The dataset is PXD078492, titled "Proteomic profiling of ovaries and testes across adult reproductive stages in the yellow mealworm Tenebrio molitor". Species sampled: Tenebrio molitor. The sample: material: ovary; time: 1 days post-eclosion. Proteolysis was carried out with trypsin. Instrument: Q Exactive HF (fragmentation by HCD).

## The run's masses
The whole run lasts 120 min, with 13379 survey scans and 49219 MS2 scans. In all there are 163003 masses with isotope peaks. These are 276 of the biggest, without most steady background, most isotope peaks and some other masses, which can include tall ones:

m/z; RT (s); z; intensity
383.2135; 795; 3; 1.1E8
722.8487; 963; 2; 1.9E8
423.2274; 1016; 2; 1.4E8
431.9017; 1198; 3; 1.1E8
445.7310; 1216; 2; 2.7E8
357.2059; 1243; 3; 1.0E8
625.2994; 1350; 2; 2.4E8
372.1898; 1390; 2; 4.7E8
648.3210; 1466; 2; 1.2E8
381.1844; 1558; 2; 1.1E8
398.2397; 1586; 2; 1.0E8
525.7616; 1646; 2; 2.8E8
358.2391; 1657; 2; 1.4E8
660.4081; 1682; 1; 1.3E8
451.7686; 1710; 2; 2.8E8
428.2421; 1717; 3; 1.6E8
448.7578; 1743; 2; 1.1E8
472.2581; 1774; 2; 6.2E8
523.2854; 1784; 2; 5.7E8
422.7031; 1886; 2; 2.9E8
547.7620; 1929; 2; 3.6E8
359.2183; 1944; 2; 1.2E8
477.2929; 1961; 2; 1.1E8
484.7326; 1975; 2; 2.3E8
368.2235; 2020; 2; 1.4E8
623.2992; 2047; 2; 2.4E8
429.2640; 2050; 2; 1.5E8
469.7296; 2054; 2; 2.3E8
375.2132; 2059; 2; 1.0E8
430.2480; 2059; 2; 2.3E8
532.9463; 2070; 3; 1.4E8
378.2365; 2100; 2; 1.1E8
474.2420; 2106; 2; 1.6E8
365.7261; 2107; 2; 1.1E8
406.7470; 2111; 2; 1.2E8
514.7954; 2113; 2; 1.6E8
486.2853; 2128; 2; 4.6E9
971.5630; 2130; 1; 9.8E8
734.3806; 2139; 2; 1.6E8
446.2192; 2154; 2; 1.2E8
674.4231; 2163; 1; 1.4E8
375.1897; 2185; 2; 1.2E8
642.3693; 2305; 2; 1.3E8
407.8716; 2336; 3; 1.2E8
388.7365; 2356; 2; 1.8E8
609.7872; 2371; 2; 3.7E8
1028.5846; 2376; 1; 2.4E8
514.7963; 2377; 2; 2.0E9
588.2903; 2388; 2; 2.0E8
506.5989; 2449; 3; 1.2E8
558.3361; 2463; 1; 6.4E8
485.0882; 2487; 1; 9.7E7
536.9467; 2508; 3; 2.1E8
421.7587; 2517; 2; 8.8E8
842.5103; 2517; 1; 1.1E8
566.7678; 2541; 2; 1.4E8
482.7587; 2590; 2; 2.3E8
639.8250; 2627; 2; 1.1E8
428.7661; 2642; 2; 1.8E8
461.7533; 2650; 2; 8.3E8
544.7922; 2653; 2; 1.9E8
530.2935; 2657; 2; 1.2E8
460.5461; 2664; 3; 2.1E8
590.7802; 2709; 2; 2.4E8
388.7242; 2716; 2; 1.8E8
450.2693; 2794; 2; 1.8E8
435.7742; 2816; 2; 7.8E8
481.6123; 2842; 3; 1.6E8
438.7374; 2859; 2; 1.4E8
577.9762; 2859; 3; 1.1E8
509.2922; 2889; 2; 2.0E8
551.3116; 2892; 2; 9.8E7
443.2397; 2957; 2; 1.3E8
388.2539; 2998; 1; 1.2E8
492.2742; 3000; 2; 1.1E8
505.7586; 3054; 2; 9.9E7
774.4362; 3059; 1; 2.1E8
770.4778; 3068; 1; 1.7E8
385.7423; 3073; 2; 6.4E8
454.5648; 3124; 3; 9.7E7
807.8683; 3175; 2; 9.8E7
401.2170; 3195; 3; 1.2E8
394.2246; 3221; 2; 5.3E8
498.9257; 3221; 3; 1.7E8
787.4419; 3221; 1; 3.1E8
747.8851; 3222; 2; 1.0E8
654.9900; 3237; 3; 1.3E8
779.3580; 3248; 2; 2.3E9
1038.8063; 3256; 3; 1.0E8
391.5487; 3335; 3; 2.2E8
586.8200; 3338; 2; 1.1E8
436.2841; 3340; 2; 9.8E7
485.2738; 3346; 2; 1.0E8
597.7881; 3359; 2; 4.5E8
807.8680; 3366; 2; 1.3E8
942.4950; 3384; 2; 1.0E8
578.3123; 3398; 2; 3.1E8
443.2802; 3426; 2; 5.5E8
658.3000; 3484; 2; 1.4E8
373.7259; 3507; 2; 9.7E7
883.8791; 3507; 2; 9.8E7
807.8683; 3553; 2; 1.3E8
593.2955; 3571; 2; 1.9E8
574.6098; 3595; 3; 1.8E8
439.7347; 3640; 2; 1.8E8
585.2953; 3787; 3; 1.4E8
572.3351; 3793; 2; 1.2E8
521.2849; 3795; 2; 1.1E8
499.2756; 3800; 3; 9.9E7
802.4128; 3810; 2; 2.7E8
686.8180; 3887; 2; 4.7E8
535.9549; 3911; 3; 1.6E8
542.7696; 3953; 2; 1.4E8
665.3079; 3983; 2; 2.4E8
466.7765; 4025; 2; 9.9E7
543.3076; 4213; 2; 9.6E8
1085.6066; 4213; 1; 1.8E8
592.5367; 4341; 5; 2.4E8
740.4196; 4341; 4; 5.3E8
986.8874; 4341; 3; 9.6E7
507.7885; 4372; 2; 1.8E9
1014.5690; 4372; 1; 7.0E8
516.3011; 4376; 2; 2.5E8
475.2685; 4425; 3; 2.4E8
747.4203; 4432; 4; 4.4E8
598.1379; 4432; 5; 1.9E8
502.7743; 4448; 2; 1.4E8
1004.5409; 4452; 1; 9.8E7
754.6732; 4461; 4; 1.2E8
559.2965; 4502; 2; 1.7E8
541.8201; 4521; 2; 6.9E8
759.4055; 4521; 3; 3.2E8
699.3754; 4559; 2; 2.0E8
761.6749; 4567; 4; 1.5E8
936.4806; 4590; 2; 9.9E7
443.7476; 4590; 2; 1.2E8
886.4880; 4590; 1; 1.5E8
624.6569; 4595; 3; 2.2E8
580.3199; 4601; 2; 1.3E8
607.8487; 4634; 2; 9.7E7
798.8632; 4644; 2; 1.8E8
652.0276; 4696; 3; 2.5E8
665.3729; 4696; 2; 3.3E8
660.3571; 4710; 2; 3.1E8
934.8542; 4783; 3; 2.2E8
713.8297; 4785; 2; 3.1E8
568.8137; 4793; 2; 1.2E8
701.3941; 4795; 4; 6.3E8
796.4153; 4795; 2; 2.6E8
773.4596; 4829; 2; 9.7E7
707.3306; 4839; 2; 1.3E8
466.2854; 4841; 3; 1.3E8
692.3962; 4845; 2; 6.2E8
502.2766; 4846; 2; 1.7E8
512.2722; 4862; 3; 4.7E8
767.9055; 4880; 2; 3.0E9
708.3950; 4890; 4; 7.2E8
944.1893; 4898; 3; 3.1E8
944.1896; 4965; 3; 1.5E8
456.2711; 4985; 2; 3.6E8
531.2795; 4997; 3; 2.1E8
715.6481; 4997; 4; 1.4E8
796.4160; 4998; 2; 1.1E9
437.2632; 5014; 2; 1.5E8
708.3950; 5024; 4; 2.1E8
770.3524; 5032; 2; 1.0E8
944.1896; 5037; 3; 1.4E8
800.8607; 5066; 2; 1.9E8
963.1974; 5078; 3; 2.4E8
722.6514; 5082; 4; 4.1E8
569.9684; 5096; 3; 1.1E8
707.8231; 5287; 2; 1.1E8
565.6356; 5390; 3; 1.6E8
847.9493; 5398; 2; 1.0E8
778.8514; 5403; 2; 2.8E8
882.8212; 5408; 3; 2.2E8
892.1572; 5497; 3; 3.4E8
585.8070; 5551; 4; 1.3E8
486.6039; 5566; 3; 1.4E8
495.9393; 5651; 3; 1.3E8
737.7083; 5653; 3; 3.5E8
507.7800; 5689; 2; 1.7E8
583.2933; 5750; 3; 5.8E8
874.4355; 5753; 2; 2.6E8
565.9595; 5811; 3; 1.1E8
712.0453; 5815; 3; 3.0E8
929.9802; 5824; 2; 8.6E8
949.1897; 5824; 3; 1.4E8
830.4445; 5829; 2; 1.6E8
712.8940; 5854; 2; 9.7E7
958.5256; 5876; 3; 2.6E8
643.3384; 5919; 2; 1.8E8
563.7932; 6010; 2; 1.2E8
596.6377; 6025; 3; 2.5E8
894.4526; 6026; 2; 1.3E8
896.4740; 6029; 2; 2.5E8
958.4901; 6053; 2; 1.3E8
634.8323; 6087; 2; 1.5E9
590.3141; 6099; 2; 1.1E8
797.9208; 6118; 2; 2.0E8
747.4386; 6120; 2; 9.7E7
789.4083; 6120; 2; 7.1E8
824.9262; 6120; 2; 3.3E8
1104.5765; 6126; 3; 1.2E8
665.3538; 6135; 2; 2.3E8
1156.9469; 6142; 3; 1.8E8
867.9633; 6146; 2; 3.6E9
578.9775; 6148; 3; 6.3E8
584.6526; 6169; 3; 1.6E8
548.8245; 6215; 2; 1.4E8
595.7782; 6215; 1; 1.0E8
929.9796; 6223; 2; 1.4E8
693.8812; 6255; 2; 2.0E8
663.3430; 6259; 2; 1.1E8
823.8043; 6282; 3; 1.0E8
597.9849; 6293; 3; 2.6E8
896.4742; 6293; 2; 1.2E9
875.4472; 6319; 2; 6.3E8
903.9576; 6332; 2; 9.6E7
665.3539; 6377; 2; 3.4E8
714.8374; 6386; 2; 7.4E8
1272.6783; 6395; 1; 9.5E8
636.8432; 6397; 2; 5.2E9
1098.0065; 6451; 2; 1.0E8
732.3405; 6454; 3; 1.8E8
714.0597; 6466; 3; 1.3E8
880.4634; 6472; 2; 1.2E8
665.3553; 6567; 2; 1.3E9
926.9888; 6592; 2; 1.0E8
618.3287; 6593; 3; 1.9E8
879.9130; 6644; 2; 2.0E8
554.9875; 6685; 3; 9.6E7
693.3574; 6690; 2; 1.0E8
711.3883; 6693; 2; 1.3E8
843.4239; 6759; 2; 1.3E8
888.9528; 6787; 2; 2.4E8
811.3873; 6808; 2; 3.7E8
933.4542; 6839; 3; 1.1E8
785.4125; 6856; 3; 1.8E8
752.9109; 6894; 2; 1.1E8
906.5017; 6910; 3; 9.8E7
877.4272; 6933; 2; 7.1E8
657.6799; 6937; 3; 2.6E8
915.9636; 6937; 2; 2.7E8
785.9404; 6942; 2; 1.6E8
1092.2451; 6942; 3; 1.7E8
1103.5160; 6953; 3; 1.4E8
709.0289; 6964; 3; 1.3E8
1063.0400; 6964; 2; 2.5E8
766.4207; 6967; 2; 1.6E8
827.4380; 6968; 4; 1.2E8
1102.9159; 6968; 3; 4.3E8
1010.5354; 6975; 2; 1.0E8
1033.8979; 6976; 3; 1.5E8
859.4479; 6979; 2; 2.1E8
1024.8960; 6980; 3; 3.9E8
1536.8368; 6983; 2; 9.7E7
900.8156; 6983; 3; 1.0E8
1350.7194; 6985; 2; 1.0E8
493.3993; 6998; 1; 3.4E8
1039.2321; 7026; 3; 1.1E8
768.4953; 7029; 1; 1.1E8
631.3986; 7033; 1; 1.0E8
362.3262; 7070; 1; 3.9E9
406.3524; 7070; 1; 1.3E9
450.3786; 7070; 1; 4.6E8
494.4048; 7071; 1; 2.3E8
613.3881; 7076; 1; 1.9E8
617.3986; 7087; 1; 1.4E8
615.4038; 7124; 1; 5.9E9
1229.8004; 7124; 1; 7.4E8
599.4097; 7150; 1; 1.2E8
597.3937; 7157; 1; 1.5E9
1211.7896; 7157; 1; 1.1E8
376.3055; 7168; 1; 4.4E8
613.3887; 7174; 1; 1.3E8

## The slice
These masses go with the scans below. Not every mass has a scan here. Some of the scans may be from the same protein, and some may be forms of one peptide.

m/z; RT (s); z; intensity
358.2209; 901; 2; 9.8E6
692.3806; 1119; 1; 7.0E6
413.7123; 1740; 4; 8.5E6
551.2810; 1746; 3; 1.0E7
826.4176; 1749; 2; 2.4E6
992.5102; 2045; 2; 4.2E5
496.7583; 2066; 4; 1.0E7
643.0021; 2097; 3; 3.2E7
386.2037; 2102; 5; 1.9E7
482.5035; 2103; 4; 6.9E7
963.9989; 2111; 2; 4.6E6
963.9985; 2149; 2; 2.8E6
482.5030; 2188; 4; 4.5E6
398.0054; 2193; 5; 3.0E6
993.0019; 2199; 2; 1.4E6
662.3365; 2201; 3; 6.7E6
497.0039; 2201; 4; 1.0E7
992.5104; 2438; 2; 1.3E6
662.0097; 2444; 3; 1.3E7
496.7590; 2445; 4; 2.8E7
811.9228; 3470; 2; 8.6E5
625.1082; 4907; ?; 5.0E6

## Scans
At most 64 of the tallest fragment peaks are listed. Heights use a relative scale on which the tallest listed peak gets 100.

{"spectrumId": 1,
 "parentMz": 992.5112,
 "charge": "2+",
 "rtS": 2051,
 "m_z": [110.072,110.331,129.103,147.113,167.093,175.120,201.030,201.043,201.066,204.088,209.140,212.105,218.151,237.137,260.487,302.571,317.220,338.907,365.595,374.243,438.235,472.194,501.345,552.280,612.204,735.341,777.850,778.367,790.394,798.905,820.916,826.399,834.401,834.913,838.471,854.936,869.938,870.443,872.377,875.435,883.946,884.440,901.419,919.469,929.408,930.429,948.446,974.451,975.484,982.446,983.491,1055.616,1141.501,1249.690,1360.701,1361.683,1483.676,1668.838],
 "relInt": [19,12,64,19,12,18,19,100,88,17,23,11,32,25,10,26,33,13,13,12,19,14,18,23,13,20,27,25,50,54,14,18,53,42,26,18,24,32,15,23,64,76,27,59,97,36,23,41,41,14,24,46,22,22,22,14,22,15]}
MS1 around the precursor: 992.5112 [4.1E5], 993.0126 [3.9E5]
Peptide candidates:
* FKENSEH[+57.0215]PDKVDALVAK, probability 0.90
Identified fragments: {"110.07": "imm H", "129.10": "y1-H2O", "147.11": "y1", "218.15": "y2", "317.22": "y3", "501.35": "y5", "735.34": "b6", "777.85": "b13++", "790.39": "y14++", "834.40": "b14++", "854.94": "y15++", "875.44": "b15-NH3++", "883.95": "b15++", "884.44": "b15++ isotope", "901.42": "a7", "919.47": "b16++", "929.41": "b7", "983.49": "parent-H2O++", "1055.62": "y10", "1141.50": "b9", "1249.69": "y11", "1360.70": "y12-H2O", "1361.68": "y12-NH3", "1483.68": "b12"}

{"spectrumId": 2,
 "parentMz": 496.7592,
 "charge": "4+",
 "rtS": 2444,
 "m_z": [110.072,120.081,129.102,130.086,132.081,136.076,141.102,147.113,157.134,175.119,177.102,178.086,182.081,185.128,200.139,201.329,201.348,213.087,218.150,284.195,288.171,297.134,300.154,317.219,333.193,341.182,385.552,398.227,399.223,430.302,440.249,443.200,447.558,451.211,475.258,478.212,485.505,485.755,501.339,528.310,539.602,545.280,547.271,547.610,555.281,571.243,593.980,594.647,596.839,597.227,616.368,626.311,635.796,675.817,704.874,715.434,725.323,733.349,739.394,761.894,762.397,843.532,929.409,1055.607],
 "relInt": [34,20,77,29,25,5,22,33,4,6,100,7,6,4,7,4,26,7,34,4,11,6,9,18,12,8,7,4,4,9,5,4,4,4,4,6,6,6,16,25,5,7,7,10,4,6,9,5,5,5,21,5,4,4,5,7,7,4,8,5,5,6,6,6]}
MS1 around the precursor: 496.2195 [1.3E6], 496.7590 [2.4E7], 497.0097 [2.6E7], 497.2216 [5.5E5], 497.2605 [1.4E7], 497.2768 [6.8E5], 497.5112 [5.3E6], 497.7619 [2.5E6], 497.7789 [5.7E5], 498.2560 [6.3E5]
The same neutral mass as scan 1, at another charge, but 7 min later. A modification may sit on another residue here, which would move the fragments between the two sites. Recurring here: scan 1's b7, y1, y2, y3, y5 and y10.
Peptide candidates:
* [+57.0215]-FKENSEHPDKVDALVAK, probability 0.80
* other, probability 0.20
Identified fragments: {"110.07": "imm H", "120.08": "imm F", "129.10": "y1-H2O", "130.09": "y1-NH3", "147.11": "y1", "157.13": "int AL-CO", "177.10": "a1", "185.13": "int AL", "200.14": "y2-H2O", "213.09": "int PD", "218.15": "y2", "284.20": "int ALV", "300.15": "int DAL", "317.22": "y3", "333.19": "b2", "341.18": "int PDK", "398.23": "y11+++", "399.22": "int VDAL", "430.30": "y4", "440.25": "int PDKV", "501.34": "y5", "528.31": "y10++", "555.28": "int PDKVD", "571.24": "b9++", "593.98": "y16+++", "596.84": "y11++", "616.37": "y6", "626.31": "int PDKVDA", "675.82": "b11-H2O++", "704.87": "y13++", "715.43": "y7", "733.35": "b12-H2O++", "761.89": "y14++", "762.40": "y14++ isotope", "843.53": "y8", "929.41": "b7", "1055.61": "y10"}

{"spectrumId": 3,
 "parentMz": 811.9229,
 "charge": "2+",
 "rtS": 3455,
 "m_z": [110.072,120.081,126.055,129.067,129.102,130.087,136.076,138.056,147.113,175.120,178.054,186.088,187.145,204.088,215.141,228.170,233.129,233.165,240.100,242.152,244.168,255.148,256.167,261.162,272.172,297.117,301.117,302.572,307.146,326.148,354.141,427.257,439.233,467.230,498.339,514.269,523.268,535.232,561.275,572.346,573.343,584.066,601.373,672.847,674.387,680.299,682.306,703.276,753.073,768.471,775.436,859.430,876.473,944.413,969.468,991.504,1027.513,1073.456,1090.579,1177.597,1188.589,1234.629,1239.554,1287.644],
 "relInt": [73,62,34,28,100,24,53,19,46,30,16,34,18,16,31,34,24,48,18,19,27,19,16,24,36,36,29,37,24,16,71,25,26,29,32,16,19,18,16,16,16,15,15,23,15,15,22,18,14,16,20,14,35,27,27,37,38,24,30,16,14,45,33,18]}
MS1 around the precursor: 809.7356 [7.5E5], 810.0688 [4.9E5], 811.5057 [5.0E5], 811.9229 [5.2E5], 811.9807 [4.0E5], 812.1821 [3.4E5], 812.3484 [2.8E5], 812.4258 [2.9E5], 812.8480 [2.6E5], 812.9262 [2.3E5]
Peptide candidates:
* FLQGSVDTTTAQQVK, probability 0.99
Identified fragments: {"120.08": "imm F", "129.10": "y1-H2O", "130.09": "y1-NH3", "147.11": "y1", "228.17": "y2-H2O", "233.17": "a2", "261.16": "b2", "573.34": "y5", "672.85": "y13-H2O++", "674.39": "y6", "775.44": "y7", "876.47": "y8", "991.50": "y9", "1090.58": "y10", "1177.60": "y11", "1234.63": "y12"}

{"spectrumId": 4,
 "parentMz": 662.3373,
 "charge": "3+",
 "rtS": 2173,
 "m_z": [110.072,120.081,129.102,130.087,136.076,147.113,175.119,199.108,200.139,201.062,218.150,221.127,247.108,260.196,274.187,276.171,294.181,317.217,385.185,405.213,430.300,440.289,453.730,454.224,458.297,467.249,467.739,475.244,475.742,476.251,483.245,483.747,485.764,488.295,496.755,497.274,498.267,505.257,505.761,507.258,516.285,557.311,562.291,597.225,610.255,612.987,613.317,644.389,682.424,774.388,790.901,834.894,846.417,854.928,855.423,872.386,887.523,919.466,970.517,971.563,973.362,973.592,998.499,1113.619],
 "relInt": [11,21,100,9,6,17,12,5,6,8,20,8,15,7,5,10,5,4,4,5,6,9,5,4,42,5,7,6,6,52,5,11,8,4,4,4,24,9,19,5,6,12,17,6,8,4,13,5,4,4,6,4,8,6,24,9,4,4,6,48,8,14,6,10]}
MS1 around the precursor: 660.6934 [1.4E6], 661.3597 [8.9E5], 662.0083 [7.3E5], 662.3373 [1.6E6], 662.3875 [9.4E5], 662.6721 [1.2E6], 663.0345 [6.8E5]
Peptide candidates:
* FKENSEHPEKVDDLVAK, probability 0.99
Identified fragments: {"110.07": "imm H", "120.08": "imm F", "129.10": "y1-H2O", "130.09": "y1-NH3", "147.11": "y1", "200.14": "y2-H2O", "218.15": "y2", "276.17": "b2", "317.22": "y3", "405.21": "b3", "430.30": "y4", "557.31": "y10++", "613.32": "y16+++", "790.90": "y14++", "834.89": "b14++", "846.42": "y15-H2O++", "855.42": "y15++", "872.39": "b7", "887.52": "y8", "919.47": "y16++", "1113.62": "y10"}

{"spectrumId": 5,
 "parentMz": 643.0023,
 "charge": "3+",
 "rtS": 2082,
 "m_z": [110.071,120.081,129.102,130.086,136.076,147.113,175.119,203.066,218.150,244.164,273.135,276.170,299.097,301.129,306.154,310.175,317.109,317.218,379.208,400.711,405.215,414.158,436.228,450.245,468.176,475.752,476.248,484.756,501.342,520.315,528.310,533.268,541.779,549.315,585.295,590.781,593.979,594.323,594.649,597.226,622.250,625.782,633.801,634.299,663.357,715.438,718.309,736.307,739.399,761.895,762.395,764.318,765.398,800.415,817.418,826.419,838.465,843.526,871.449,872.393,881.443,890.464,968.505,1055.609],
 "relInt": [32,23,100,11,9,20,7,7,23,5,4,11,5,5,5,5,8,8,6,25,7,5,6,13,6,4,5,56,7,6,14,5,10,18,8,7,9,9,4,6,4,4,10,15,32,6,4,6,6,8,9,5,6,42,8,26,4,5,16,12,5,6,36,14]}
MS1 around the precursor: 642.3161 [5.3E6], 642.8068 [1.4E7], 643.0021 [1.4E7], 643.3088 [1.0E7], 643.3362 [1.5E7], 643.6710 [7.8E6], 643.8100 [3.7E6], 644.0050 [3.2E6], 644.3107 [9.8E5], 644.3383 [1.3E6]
Compared with scan 1, this peptide measures about 57.02 Da lighter. The peaks in common include scan 1's y1, y2, y3, y5 and y10. Shifted by that mass, divided by the ion's charge: that scan's b7 to 872.39, y14++ to 761.90, y15++ to 826.42.
Peptide candidates:
* FKENSEHPDKVDALVAK, probability 0.99
Identified fragments: {"110.07": "imm H", "120.08": "imm F", "129.10": "y1-H2O", "130.09": "y1-NH3", "147.11": "y1", "218.15": "y2", "276.17": "b2", "317.22": "y3", "405.22": "b3", "501.34": "y5", "528.31": "y10++", "593.98": "y16+++", "715.44": "y7", "718.31": "b6-NH3", "761.90": "y14++", "762.40": "y14++ isotope", "817.42": "y15-H2O++", "826.42": "y15++", "843.53": "y8", "872.39": "b7", "890.46": "y16++", "1055.61": "y10"}

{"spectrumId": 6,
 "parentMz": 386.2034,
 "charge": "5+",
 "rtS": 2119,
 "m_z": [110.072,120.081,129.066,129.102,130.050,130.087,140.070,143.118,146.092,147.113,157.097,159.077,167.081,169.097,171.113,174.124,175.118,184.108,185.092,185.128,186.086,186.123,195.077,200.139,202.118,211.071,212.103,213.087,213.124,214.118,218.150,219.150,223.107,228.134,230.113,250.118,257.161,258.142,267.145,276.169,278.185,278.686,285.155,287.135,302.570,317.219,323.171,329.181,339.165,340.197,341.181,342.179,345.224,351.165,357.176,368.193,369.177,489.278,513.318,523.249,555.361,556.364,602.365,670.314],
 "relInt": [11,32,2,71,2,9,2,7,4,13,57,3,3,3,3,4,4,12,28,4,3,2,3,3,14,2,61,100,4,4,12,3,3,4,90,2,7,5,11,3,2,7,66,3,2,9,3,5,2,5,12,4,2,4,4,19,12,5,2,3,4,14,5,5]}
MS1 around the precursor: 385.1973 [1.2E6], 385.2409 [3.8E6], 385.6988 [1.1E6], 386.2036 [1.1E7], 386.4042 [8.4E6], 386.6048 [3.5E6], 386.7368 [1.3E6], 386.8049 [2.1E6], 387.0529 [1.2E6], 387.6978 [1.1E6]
Same neutral mass as scan 5, in a different charge state. Shared peaks include scan 5's b2, y1, y2 and y3.
Peptide candidates:
* FKENSEHPDKVDALVAK, probability 0.90
Identified fragments: {"110.07": "imm H", "120.08": "imm F", "129.10": "y1-H2O", "130.09": "y1-NH3", "147.11": "y1", "200.14": "y2-H2O", "218.15": "y2", "276.17": "b2", "317.22": "y3"}

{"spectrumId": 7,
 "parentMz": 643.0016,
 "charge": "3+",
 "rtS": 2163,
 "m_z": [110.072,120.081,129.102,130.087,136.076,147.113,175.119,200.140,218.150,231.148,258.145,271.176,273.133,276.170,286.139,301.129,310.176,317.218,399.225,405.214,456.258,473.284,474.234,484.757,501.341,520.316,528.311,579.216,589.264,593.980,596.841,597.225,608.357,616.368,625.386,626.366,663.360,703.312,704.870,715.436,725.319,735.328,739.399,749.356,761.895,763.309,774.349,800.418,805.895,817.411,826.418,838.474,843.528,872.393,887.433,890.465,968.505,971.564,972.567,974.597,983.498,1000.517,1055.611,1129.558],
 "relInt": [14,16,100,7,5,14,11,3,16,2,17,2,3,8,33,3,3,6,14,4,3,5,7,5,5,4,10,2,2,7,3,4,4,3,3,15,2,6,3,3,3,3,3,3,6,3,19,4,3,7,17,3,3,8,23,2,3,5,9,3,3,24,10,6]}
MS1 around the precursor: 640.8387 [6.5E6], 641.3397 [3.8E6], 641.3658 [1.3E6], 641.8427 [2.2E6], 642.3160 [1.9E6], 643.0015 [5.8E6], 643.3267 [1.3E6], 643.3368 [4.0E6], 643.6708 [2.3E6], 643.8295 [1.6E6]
The same precursor as scan 5. The peaks in common include that scan's y7, y8, y10, y10++, y14++, y15++, y16++ and y16+++.
Peptide candidates:
* FKENSEHPDKVDALVAK, probability 0.99
Identified fragments: {"110.07": "imm H", "120.08": "imm F", "129.10": "y1-H2O", "130.09": "y1-NH3", "147.11": "y1", "200.14": "y2-H2O", "218.15": "y2", "276.17": "b2", "286.14": "int VDA", "317.22": "y3", "399.23": "int VDAL", "405.21": "b3", "501.34": "y5", "528.31": "y10++", "589.26": "b5-NH3", "593.98": "y16+++", "596.84": "y11++", "616.37": "y6", "704.87": "y13++", "715.44": "y7", "735.33": "b6", "749.36": "b13++", "761.90": "y14++", "805.90": "b14++", "817.41": "y15-H2O++", "826.42": "y15++", "843.53": "y8", "872.39": "b7", "890.47": "y16++", "1055.61": "y10"}

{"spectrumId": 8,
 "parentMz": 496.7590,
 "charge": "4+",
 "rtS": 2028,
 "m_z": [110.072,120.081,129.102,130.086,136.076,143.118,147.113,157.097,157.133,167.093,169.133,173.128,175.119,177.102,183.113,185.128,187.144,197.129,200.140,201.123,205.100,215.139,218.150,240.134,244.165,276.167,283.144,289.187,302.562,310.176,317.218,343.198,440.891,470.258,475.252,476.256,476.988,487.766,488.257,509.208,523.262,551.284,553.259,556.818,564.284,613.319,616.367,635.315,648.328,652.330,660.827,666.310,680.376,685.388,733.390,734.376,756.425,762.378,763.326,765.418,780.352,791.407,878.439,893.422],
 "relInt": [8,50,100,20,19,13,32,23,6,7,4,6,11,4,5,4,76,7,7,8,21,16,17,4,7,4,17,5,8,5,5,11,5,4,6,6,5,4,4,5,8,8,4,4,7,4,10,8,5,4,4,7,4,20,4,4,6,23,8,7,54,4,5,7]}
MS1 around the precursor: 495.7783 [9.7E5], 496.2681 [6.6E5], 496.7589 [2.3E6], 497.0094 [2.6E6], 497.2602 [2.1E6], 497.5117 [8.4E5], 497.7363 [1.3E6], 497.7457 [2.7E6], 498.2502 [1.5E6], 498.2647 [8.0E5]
Peptide candidates:
* FKENSEHPD[+57.0215]KVDALVAK, probability 0.20
* FKENSEHPDK[+57.0215]VDALVAK, probability 0.05
* other, probability 0.75
The fragments leave the site open.
Identified fragments under the best match: {"110.07": "imm H", "120.08": "imm F", "129.10": "y1-H2O", "130.09": "y1-NH3", "147.11": "y1", "200.14": "y2-H2O", "201.12": "y2-NH3", "218.15": "y2", "276.17": "b2", "317.22": "y3", "343.20": "int KVD", "556.82": "y10++", "616.37": "y6", "733.39": "y13++"}

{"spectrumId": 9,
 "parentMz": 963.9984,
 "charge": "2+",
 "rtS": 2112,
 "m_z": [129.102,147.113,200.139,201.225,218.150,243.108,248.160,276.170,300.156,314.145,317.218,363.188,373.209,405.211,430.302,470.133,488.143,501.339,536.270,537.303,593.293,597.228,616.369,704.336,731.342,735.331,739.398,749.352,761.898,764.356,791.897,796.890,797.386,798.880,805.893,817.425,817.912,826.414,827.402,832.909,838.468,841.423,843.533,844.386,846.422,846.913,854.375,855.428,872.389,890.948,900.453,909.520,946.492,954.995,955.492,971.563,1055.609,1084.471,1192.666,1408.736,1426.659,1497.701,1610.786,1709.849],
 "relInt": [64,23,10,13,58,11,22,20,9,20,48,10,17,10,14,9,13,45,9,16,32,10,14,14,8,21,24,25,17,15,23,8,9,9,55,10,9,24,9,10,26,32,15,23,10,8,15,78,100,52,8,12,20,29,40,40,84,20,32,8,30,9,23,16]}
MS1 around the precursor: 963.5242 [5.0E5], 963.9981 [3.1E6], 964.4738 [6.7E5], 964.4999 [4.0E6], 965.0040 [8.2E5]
The same neutral mass as scan 7, at another charge. Shared peaks include scan 7's y2, y3, y5, y6, y8, y10, y14++ and y15++.
Peptide candidates:
* FKENSEHPDKVDALVAK, probability 0.99
Identified fragments: {"129.10": "y1-H2O", "147.11": "y1", "200.14": "y2-H2O", "218.15": "y2", "276.17": "b2", "300.16": "int DAL", "317.22": "y3", "405.21": "b3", "430.30": "y4", "501.34": "y5", "616.37": "y6", "735.33": "b6", "749.35": "b13++", "761.90": "y14++", "796.89": "b14-H2O++", "797.39": "b14-NH3++", "805.89": "b14++", "826.41": "y15++", "843.53": "y8", "846.42": "b15-H2O++", "846.91": "b15-NH3++", "854.38": "b7-H2O", "855.43": "b15++", "872.39": "b7", "890.95": "b16++", "955.00": "parent-H2O++", "955.49": "parent-NH3++", "1055.61": "y10", "1084.47": "b9", "1192.67": "y11", "1408.74": "y13", "1426.66": "b12", "1497.70": "b13", "1610.79": "b14", "1709.85": "b15"}

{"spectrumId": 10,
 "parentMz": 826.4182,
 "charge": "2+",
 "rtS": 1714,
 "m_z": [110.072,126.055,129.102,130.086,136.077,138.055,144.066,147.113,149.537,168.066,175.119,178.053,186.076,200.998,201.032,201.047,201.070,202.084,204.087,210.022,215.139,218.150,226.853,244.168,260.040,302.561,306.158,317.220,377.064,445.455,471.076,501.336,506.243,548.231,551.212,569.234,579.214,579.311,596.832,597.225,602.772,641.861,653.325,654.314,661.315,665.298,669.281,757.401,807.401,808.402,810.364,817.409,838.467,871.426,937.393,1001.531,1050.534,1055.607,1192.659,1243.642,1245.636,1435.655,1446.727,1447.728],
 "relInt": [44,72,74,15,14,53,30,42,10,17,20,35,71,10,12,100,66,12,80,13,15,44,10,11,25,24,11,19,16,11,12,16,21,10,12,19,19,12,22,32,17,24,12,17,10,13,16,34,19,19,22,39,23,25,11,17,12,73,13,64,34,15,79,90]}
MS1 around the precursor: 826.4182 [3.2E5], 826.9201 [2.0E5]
Relative to scan 6, this peptide measures about 275.16 Da lighter. Shared peaks include scan 6's y1, y2 and y3.
Peptide candidates:
* ENSEHPDKVDALVAK, probability 0.99
Identified fragments: {"110.07": "imm H", "129.10": "y1-H2O", "130.09": "y1-NH3", "147.11": "y1", "218.15": "y2", "317.22": "y3", "501.34": "y5", "569.23": "a5", "579.21": "b5-H2O", "596.83": "y11++", "597.23": "b5", "602.77": "b11-H2O++", "817.41": "parent-H2O++", "937.39": "b8", "1055.61": "y10", "1192.66": "y11"}

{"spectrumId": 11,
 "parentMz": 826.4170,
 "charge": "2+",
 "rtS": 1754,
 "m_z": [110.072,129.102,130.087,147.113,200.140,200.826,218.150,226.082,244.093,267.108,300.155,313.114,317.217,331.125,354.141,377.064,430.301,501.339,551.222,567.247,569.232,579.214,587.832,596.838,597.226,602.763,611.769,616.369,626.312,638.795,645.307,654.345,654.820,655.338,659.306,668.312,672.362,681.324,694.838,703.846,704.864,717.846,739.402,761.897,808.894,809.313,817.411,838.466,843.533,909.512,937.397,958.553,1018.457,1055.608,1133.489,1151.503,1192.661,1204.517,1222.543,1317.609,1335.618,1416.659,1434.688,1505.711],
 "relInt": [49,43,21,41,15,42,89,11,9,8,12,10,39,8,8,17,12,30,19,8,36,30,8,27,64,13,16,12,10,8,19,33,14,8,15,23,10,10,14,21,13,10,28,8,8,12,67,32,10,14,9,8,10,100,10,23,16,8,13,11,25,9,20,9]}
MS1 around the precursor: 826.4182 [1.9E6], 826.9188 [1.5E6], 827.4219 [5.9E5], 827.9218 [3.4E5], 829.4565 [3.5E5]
The same precursor as scan 10. Recurring here: that scan's b8, y1, y2, y3, y5, y10, y11 and y11++.
Peptide candidates:
* ENSEHPDKVDALVAK, probability 0.99
Identified fragments: {"110.07": "imm H", "129.10": "y1-H2O", "130.09": "y1-NH3", "147.11": "y1", "200.14": "y2-H2O", "218.15": "y2", "226.08": "b2-H2O", "244.09": "b2", "267.11": "int EH", "300.16": "int DAL", "313.11": "b3-H2O", "317.22": "y3", "331.13": "b3", "354.14": "int SEH", "430.30": "y4", "501.34": "y5", "567.25": "b10-H2O++", "569.23": "a5", "579.21": "b5-H2O", "587.83": "y11-H2O++", "596.84": "y11++", "597.23": "b5", "602.76": "b11-H2O++", "611.77": "b11++", "616.37": "y6", "626.31": "int PDKVDA", "659.31": "b12-H2O++", "668.31": "b12++", "717.85": "b13++", "761.90": "y14++", "809.31": "b7", "817.41": "parent-H2O++", "843.53": "y8", "937.40": "b8", "958.55": "y9", "1018.46": "b9-H2O", "1055.61": "y10", "1133.49": "b10-H2O", "1151.50": "b10", "1192.66": "y11", "1204.52": "b11-H2O", "1222.54": "b11", "1317.61": "b12-H2O", "1335.62": "b12", "1416.66": "b13-H2O", "1434.69": "b13", "1505.71": "b14"}

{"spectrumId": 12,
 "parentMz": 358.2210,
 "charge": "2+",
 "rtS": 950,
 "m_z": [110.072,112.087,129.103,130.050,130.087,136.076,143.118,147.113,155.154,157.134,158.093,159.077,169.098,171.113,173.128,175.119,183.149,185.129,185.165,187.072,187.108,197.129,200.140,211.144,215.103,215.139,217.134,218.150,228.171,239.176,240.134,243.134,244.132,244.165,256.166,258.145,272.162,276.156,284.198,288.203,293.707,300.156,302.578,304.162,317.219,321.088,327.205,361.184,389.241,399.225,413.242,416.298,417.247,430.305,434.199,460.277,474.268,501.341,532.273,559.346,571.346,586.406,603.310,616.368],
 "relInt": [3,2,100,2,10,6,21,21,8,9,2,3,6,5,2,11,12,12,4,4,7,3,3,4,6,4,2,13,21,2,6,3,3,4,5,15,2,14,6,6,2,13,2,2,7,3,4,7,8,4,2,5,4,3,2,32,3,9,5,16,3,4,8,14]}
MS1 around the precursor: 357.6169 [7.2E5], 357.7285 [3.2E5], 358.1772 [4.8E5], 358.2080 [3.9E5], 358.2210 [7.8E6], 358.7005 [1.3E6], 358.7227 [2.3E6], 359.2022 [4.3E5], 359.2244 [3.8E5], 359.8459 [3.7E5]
Relative to scan 11, this peptide measures about 936.39 Da lighter. The peaks in common include scan 11's y1, y2, y3, y4, y5 and y6. Shifted by that mass: that scan's b12 to 399.23 (b4 here).
Peptide candidates:
* VDALVAK, probability 0.99
Identified fragments: {"129.10": "y1-H2O", "130.09": "y1-NH3", "147.11": "y1", "187.11": "a2", "200.14": "y2-H2O", "215.10": "b2", "218.15": "y2", "258.15": "a3", "284.20": "int ALV", "300.16": "int DAL", "317.22": "y3", "399.23": "b4", "430.31": "y4", "501.34": "y5", "616.37": "y6"}

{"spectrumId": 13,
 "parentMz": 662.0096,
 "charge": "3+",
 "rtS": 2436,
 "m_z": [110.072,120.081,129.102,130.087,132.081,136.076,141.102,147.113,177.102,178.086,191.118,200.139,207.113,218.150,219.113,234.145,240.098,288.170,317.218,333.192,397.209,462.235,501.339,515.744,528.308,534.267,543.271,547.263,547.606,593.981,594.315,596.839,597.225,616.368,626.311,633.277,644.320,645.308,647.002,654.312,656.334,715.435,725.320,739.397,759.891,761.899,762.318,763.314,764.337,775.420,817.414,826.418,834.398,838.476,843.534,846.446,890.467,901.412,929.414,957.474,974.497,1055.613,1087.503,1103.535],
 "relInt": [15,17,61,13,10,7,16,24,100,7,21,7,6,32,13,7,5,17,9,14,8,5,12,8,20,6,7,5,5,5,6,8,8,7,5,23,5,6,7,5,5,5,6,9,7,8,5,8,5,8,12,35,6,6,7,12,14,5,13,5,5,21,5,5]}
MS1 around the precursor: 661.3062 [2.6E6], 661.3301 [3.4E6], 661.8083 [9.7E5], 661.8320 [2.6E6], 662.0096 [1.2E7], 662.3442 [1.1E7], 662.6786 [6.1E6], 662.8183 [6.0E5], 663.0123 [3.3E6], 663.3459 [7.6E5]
Same neutral mass as scan 1, at another charge, but 6 min later. A modification may sit on another residue here, which would move the fragments between the two sites. Recurring here: scan 1's b7, b14++, y1, y2, y3, y5 and y10.
Peptide candidates:
* [+57.0215]-FKENSEHPDKVDALVAK, probability 0.85
* other, probability 0.15
Identified fragments: {"110.07": "imm H", "120.08": "imm F", "129.10": "y1-H2O", "130.09": "y1-NH3", "147.11": "y1", "177.10": "a1", "200.14": "y2-H2O", "218.15": "y2", "317.22": "y3", "333.19": "b2", "462.24": "b3", "501.34": "y5", "528.31": "y10++", "593.98": "y16+++", "594.32": "y16+++ isotope", "596.84": "y11++", "616.37": "y6", "626.31": "int PDKVDA", "656.33": "parent-NH3+++", "715.44": "y7", "761.90": "y14++", "817.41": "y15-H2O++", "826.42": "y15++", "834.40": "b14++", "843.53": "y8", "890.47": "y16++", "901.41": "a7", "929.41": "b7", "1055.61": "y10"}

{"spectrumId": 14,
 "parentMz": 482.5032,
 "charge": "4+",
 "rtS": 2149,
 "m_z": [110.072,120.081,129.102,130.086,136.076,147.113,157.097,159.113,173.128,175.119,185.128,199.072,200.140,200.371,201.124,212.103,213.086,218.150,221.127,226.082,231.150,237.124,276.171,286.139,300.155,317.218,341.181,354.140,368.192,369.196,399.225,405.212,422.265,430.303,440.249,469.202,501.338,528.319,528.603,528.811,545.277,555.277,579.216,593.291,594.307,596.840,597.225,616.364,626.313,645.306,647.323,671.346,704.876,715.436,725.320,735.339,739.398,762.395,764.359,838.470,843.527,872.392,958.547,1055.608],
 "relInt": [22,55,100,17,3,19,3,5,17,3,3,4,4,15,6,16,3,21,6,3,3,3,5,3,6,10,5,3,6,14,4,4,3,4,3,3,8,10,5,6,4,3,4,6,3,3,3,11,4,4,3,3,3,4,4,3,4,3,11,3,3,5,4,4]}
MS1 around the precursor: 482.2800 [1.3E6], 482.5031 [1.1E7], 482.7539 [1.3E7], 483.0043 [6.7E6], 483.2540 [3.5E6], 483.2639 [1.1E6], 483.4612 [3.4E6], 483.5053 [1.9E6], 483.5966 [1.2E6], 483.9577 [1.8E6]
Same neutral mass as scan 7, in a different charge state and at about the same time. The peaks in common include scan 7's y3, y5, y6, y7, y8, y10, y11++ and y13++.
Peptide candidates:
* FKENSEHPDKVDALVAK, probability 0.99
Identified fragments: {"110.07": "imm H", "120.08": "imm F", "129.10": "y1-H2O", "130.09": "y1-NH3", "147.11": "y1", "159.11": "y3++", "185.13": "int AL", "200.14": "y2-H2O", "201.12": "y2-NH3", "213.09": "int PD", "218.15": "y2", "276.17": "b2", "286.14": "int VDA", "300.16": "int DAL", "317.22": "y3", "341.18": "int PDK", "354.14": "int SEH", "399.23": "int VDAL", "405.21": "b3", "422.27": "y8++", "430.30": "y4", "440.25": "int PDKV", "501.34": "y5", "555.28": "int PDKVD", "594.31": "b16+++", "596.84": "y11++", "616.36": "y6", "626.31": "int PDKVDA", "647.32": "b11-H2O++", "704.88": "y13++", "715.44": "y7", "735.34": "b6", "843.53": "y8", "872.39": "b7", "958.55": "y9", "1055.61": "y10"}

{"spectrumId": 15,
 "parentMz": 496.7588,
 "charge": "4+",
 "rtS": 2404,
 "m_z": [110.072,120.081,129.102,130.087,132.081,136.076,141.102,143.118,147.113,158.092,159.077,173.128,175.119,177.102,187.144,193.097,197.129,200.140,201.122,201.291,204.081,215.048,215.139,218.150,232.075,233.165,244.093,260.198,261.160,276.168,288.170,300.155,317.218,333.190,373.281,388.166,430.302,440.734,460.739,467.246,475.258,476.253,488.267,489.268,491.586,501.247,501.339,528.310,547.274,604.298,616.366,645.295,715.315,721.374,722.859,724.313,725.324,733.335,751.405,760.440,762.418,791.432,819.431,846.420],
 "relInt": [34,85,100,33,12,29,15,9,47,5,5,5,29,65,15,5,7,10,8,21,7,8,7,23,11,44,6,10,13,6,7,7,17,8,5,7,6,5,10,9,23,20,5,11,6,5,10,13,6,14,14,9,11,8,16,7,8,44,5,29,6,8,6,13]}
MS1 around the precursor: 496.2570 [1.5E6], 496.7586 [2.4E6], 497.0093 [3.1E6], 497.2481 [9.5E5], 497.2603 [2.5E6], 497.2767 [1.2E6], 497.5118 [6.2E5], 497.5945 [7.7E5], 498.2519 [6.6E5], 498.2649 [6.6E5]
Same neutral mass as scan 13, at another charge. Recurring here: that scan's b2, y1, y2, y3, y5, y6 and y10++.
Peptide candidates:
* [+57.0215]-FKENSEHPDKVDALVAK, probability 0.60
* FKENSEH[+57.0215]PDKVDALVAK, probability 0.05
* other, probability 0.35
The fragments leave the site open.
Identified fragments under the best match: {"110.07": "imm H", "120.08": "imm F", "129.10": "y1-H2O", "130.09": "y1-NH3", "147.11": "y1", "158.09": "b2-H2O++", "177.10": "a1", "200.14": "y2-H2O", "201.12": "y2-NH3", "218.15": "y2", "244.09": "int EN", "300.16": "int DAL", "317.22": "y3", "333.19": "b2", "388.17": "b6-NH3++", "430.30": "y4", "501.34": "y5", "528.31": "y10++", "616.37": "y6", "645.30": "b5-H2O", "733.34": "b12-H2O++"}

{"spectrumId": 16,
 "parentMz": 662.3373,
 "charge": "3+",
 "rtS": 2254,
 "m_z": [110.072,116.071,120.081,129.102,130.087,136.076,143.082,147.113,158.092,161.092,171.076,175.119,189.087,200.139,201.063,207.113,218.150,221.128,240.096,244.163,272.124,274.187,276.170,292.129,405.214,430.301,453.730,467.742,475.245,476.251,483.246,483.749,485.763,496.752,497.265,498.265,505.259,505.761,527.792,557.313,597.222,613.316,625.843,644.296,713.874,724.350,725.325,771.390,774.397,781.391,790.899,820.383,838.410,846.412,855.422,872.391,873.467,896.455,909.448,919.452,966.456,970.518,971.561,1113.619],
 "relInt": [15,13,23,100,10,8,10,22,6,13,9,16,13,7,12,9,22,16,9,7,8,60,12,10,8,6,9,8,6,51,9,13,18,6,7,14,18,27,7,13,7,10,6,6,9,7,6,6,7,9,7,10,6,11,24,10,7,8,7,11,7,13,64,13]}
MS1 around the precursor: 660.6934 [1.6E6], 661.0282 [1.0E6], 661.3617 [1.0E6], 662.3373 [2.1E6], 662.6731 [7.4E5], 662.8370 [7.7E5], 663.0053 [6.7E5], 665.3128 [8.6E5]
The same precursor as scan 4. Shared peaks include that scan's y1, y2, y4, y10, y10++, y14++, y15++ and y16+++.
Peptide candidates:
* FKENSEHPEKVDDLVAK, probability 0.99
Identified fragments: {"110.07": "imm H", "120.08": "imm F", "129.10": "y1-H2O", "130.09": "y1-NH3", "147.11": "y1", "200.14": "y2-H2O", "218.15": "y2", "276.17": "b2", "405.21": "b3", "430.30": "y4", "557.31": "y10++", "613.32": "y16+++", "625.84": "y11++", "790.90": "y14++", "846.41": "y15-H2O++", "855.42": "y15++", "872.39": "b7", "1113.62": "y10"}

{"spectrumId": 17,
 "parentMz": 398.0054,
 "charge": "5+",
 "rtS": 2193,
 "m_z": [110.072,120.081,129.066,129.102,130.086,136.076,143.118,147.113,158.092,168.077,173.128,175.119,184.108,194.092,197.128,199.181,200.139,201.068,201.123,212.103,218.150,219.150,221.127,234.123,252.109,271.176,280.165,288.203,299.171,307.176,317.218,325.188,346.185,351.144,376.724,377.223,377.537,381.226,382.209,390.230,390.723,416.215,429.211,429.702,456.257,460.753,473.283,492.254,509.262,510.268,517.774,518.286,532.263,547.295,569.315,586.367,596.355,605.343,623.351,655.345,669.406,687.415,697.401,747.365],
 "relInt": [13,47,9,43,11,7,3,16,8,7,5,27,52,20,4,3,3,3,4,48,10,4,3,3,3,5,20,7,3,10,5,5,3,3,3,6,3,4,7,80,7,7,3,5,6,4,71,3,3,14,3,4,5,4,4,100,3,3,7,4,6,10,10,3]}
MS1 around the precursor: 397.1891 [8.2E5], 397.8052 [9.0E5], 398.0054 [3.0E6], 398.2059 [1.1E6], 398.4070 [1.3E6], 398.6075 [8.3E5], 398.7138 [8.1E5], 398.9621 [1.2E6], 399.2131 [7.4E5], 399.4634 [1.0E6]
Peptide candidates: no peptide assigned

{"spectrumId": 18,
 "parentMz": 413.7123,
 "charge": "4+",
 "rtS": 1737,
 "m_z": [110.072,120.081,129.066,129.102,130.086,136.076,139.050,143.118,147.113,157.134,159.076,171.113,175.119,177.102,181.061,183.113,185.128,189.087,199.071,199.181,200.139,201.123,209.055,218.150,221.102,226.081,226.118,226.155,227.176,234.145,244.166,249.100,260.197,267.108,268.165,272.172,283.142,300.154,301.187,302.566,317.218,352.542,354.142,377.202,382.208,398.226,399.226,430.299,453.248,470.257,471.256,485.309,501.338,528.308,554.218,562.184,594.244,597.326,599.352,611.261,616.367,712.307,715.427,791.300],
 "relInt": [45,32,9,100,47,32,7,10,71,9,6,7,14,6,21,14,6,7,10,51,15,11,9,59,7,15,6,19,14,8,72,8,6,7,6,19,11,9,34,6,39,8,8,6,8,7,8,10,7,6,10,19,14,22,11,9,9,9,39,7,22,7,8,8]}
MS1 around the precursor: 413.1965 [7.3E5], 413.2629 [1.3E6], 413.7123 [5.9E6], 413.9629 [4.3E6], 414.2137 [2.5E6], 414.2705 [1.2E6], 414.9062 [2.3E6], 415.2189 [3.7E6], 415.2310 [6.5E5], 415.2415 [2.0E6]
The same neutral mass as scan 11, at another charge and at about the same time. Recurring here: that scan's y1, y2, y3, y4, y5 and y6.
Peptide candidates:
* ENSEHPDKVDALVAK, probability 0.99
Identified fragments: {"110.07": "imm H", "129.10": "y1-H2O", "130.09": "y1-NH3", "147.11": "y1", "200.14": "y2-H2O", "201.12": "y2-NH3", "218.15": "y2", "226.08": "b2-H2O", "300.15": "int DAL", "317.22": "y3", "352.54": "y10+++", "354.14": "int SEH", "398.23": "y11+++", "399.23": "int VDAL", "430.30": "y4", "470.26": "y13+++", "501.34": "y5", "528.31": "y10++", "616.37": "y6", "715.43": "y7", "791.30": "b7-H2O"}

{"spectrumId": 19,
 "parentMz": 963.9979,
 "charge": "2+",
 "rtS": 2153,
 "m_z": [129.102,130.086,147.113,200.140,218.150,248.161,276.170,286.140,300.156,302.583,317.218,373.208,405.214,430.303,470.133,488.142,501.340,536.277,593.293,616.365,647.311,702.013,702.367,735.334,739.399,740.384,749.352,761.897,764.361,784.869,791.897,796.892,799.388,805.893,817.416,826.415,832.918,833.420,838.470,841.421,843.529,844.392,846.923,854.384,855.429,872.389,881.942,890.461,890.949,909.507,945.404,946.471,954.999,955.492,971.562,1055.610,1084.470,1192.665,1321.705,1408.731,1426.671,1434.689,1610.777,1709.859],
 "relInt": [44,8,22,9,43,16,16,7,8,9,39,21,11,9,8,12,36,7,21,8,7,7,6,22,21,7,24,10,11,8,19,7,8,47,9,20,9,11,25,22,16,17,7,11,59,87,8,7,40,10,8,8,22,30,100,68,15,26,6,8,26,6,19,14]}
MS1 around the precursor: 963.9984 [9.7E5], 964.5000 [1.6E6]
Same neutral mass as scan 6, at another charge. The peaks in common include that scan's b2, y1, y2 and y3.
Peptide candidates:
* FKENSEHPDKVDALVAK, probability 0.99
Identified fragments: {"129.10": "y1-H2O", "130.09": "y1-NH3", "147.11": "y1", "200.14": "y2-H2O", "218.15": "y2", "276.17": "b2", "286.14": "int VDA", "300.16": "int DAL", "317.22": "y3", "405.21": "b3", "430.30": "y4", "501.34": "y5", "616.37": "y6", "647.31": "b11-H2O++", "735.33": "b6", "749.35": "b13++", "761.90": "y14++", "796.89": "b14-H2O++", "805.89": "b14++", "817.42": "y15-H2O++", "826.42": "y15++", "843.53": "y8", "844.39": "a7", "846.92": "b15-NH3++", "854.38": "b7-H2O", "855.43": "b15++", "872.39": "b7", "881.94": "b16-H2O++", "890.46": "y16++", "890.95": "b16++", "955.00": "parent-H2O++", "955.49": "parent-NH3++", "1055.61": "y10", "1084.47": "b9", "1192.67": "y11", "1321.71": "y12", "1408.73": "y13", "1426.67": "b12", "1610.78": "b14", "1709.86": "b15"}

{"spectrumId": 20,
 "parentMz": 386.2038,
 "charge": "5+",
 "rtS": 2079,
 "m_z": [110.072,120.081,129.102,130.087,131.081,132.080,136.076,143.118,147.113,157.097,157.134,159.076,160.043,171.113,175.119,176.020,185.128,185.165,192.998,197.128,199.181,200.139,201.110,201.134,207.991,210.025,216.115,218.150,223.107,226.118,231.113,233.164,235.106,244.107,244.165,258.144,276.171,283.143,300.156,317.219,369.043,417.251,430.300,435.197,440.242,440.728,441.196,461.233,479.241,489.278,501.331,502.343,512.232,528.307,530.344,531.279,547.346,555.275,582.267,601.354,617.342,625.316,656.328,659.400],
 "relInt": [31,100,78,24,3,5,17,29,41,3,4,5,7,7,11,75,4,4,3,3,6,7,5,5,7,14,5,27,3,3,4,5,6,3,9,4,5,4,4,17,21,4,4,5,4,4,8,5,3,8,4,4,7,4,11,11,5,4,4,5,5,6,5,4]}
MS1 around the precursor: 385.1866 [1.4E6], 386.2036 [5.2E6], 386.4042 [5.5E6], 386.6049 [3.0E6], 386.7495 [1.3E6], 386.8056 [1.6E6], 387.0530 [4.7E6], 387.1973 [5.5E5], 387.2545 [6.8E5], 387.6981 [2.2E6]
Same neutral mass as scan 7, at another charge. Shared peaks include scan 7's b2, y1, y2, y3 and y10++.
Peptide candidates:
* FKENSEHPDKVDALVAK, probability 0.99
Identified fragments: {"110.07": "imm H", "120.08": "imm F", "129.10": "y1-H2O", "130.09": "y1-NH3", "147.11": "y1", "200.14": "y2-H2O", "218.15": "y2", "276.17": "b2", "300.16": "int DAL", "317.22": "y3", "430.30": "y4", "528.31": "y10++", "555.28": "int PDKVD", "656.33": "b11++"}

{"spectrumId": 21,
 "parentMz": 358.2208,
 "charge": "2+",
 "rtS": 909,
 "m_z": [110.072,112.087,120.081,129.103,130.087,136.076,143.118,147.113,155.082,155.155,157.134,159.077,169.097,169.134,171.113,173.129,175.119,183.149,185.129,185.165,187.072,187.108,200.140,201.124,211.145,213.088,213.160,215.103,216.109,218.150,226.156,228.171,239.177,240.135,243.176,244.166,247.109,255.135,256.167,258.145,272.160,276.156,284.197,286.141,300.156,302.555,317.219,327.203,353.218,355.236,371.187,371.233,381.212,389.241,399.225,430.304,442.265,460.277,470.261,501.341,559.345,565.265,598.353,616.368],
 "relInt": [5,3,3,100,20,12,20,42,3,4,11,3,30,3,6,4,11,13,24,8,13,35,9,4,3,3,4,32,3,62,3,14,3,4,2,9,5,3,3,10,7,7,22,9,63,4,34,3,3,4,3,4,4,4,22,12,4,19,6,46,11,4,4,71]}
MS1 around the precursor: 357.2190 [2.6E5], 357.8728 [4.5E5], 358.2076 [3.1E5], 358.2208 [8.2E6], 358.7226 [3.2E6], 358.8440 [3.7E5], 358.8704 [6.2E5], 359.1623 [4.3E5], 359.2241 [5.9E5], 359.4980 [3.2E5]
The same precursor as scan 12. Shared peaks include scan 12's b2, b4, y1, y2, y3, y4, y5 and y6.
Peptide candidates:
* VDALVAK, probability 0.99
Identified fragments: {"129.10": "y1-H2O", "130.09": "y1-NH3", "143.12": "int VA-CO", "147.11": "y1", "157.13": "int AL-CO", "159.08": "int DA-CO", "171.11": "int VA", "185.13": "int AL", "185.17": "int LV-CO", "187.07": "int DA", "187.11": "a2", "200.14": "y2-H2O", "201.12": "y2-NH3", "213.16": "int LV", "215.10": "b2", "218.15": "y2", "258.15": "a3", "284.20": "int ALV", "286.14": "b3", "300.16": "int DAL", "317.22": "y3", "355.24": "int ALVA", "381.21": "b4-H2O", "399.23": "b4", "430.30": "y4", "501.34": "y5", "598.35": "y6-H2O", "616.37": "y6"}

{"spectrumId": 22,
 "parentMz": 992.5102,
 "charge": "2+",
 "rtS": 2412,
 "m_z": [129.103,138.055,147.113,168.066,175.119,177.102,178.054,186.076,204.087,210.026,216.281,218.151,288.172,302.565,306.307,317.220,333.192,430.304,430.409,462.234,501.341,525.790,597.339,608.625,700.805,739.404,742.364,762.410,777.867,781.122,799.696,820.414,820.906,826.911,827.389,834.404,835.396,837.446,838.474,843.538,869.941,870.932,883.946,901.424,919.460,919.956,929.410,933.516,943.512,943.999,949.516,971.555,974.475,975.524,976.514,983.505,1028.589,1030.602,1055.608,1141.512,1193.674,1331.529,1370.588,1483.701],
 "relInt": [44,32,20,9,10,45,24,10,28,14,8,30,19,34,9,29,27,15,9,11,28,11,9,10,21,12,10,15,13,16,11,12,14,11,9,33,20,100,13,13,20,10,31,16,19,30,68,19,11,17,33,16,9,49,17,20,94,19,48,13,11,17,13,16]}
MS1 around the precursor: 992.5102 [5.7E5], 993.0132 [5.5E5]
The same neutral mass as scan 13, at another charge and at about the same time. The peaks in common include scan 13's b7, b14++, y1, y2, y3, y5, y8 and y10.
Peptide candidates:
* [+57.0215]-FKENSEHPDKVDALVAK, probability 0.70
* other, probability 0.30
Identified fragments: {"129.10": "y1-H2O", "147.11": "y1", "177.10": "a1", "218.15": "y2", "317.22": "y3", "333.19": "b2", "430.30": "y4", "462.23": "b3", "501.34": "y5", "777.87": "b13++", "834.40": "b14++", "843.54": "y8", "883.95": "b15++", "901.42": "a7", "919.46": "b16++", "919.96": "b16++ isotope", "929.41": "b7", "983.51": "parent-H2O++", "1055.61": "y10", "1141.51": "b9", "1483.70": "b12"}

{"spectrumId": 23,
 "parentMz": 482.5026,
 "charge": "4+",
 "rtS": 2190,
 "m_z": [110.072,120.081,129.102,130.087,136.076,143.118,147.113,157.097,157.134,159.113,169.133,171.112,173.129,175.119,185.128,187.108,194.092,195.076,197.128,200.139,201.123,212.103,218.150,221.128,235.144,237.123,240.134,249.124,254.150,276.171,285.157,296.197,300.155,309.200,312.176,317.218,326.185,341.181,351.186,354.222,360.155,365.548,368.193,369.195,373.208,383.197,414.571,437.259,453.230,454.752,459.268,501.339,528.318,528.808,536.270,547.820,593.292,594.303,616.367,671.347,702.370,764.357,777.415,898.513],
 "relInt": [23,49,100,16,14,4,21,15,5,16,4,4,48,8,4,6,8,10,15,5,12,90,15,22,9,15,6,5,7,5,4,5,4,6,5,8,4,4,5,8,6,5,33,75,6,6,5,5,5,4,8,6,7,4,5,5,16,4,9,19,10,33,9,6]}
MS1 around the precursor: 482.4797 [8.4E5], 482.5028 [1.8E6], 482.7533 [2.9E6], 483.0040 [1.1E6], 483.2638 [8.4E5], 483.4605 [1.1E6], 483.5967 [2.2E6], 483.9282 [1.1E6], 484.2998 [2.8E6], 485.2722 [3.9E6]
Same neutral mass as scan 19, at another charge. Recurring here: that scan's b2, y1, y2, y3, y5 and y6.
Peptide candidates:
* FKENSEHPDKVDALVAK, probability 0.90
Identified fragments: {"110.07": "imm H", "120.08": "imm F", "129.10": "y1-H2O", "130.09": "y1-NH3", "147.11": "y1", "159.11": "y3++", "200.14": "y2-H2O", "201.12": "y2-NH3", "218.15": "y2", "276.17": "b2", "300.16": "int DAL", "317.22": "y3", "341.18": "int PDK", "501.34": "y5", "594.30": "b16+++", "616.37": "y6"}

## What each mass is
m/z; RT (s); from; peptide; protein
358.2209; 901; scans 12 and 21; VDALVAK; a variant or close relative of Uncharacterized protein (A0A8J6HLZ5)
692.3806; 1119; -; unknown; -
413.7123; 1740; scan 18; ENSEHPDKVDALVAK; a variant or close relative of Uncharacterized protein (A0A8J6HLZ5)
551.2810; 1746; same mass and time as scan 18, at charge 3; ENSEHPDKVDALVAK; a variant or close relative of Uncharacterized protein (A0A8J6HLZ5)
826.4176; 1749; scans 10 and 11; ENSEHPDKVDALVAK; a variant or close relative of Uncharacterized protein (A0A8J6HLZ5)
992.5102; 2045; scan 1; FKENSEH[+57.0215]PDKVDALVAK; a variant or close relative of Uncharacterized protein (A0A8J6HLZ5)
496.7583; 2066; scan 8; FKENSEHPD[+57.0215]KVDALVAK (only a guess); a variant or close relative of Uncharacterized protein (A0A8J6HLZ5), if the peptide is right
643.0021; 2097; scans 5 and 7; FKENSEHPDKVDALVAK; a variant or close relative of Uncharacterized protein (A0A8J6HLZ5)
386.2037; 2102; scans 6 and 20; FKENSEHPDKVDALVAK; a variant or close relative of Uncharacterized protein (A0A8J6HLZ5)
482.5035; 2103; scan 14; FKENSEHPDKVDALVAK; a variant or close relative of Uncharacterized protein (A0A8J6HLZ5)
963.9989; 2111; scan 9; FKENSEHPDKVDALVAK; a variant or close relative of Uncharacterized protein (A0A8J6HLZ5)
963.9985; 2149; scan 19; FKENSEHPDKVDALVAK; a variant or close relative of Uncharacterized protein (A0A8J6HLZ5)
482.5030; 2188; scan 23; FKENSEHPDKVDALVAK; a variant or close relative of Uncharacterized protein (A0A8J6HLZ5)
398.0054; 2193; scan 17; unknown; -
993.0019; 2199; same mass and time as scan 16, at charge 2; FKENSEHPEKVDDLVAK; a variant or close relative of Uncharacterized protein (A0A8J6HLZ5)
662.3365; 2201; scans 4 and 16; FKENSEHPEKVDDLVAK; a variant or close relative of Uncharacterized protein (A0A8J6HLZ5)
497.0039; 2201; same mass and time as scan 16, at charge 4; FKENSEHPEKVDDLVAK; a variant or close relative of Uncharacterized protein (A0A8J6HLZ5)
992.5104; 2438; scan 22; [+57.0215]-FKENSEHPDKVDALVAK (uncertain); a variant or close relative of Uncharacterized protein (A0A8J6HLZ5), if the peptide is right
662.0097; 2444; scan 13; [+57.0215]-FKENSEHPDKVDALVAK; a variant or close relative of Uncharacterized protein (A0A8J6HLZ5)
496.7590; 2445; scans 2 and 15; [+57.0215]-FKENSEHPDKVDALVAK (uncertain); a variant or close relative of Uncharacterized protein (A0A8J6HLZ5), if the peptide is right
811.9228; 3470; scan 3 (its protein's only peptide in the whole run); FLQGSVDTTTAQQVK; Uncharacterized protein (A0A8J6HPW8) (rests on one peptide)
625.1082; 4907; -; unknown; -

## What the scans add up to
- Scans 1, 4, 5, 6, 7, 9, 10, 11, 12, 13, 14, 16, 18, 19, 20, 21 and 23: 4 peptides of Uncharacterized protein (GEV33_006798, A0A8J6HLZ5) or of its close relatives. Scans 2, 8, 15 and 22 may belong here too.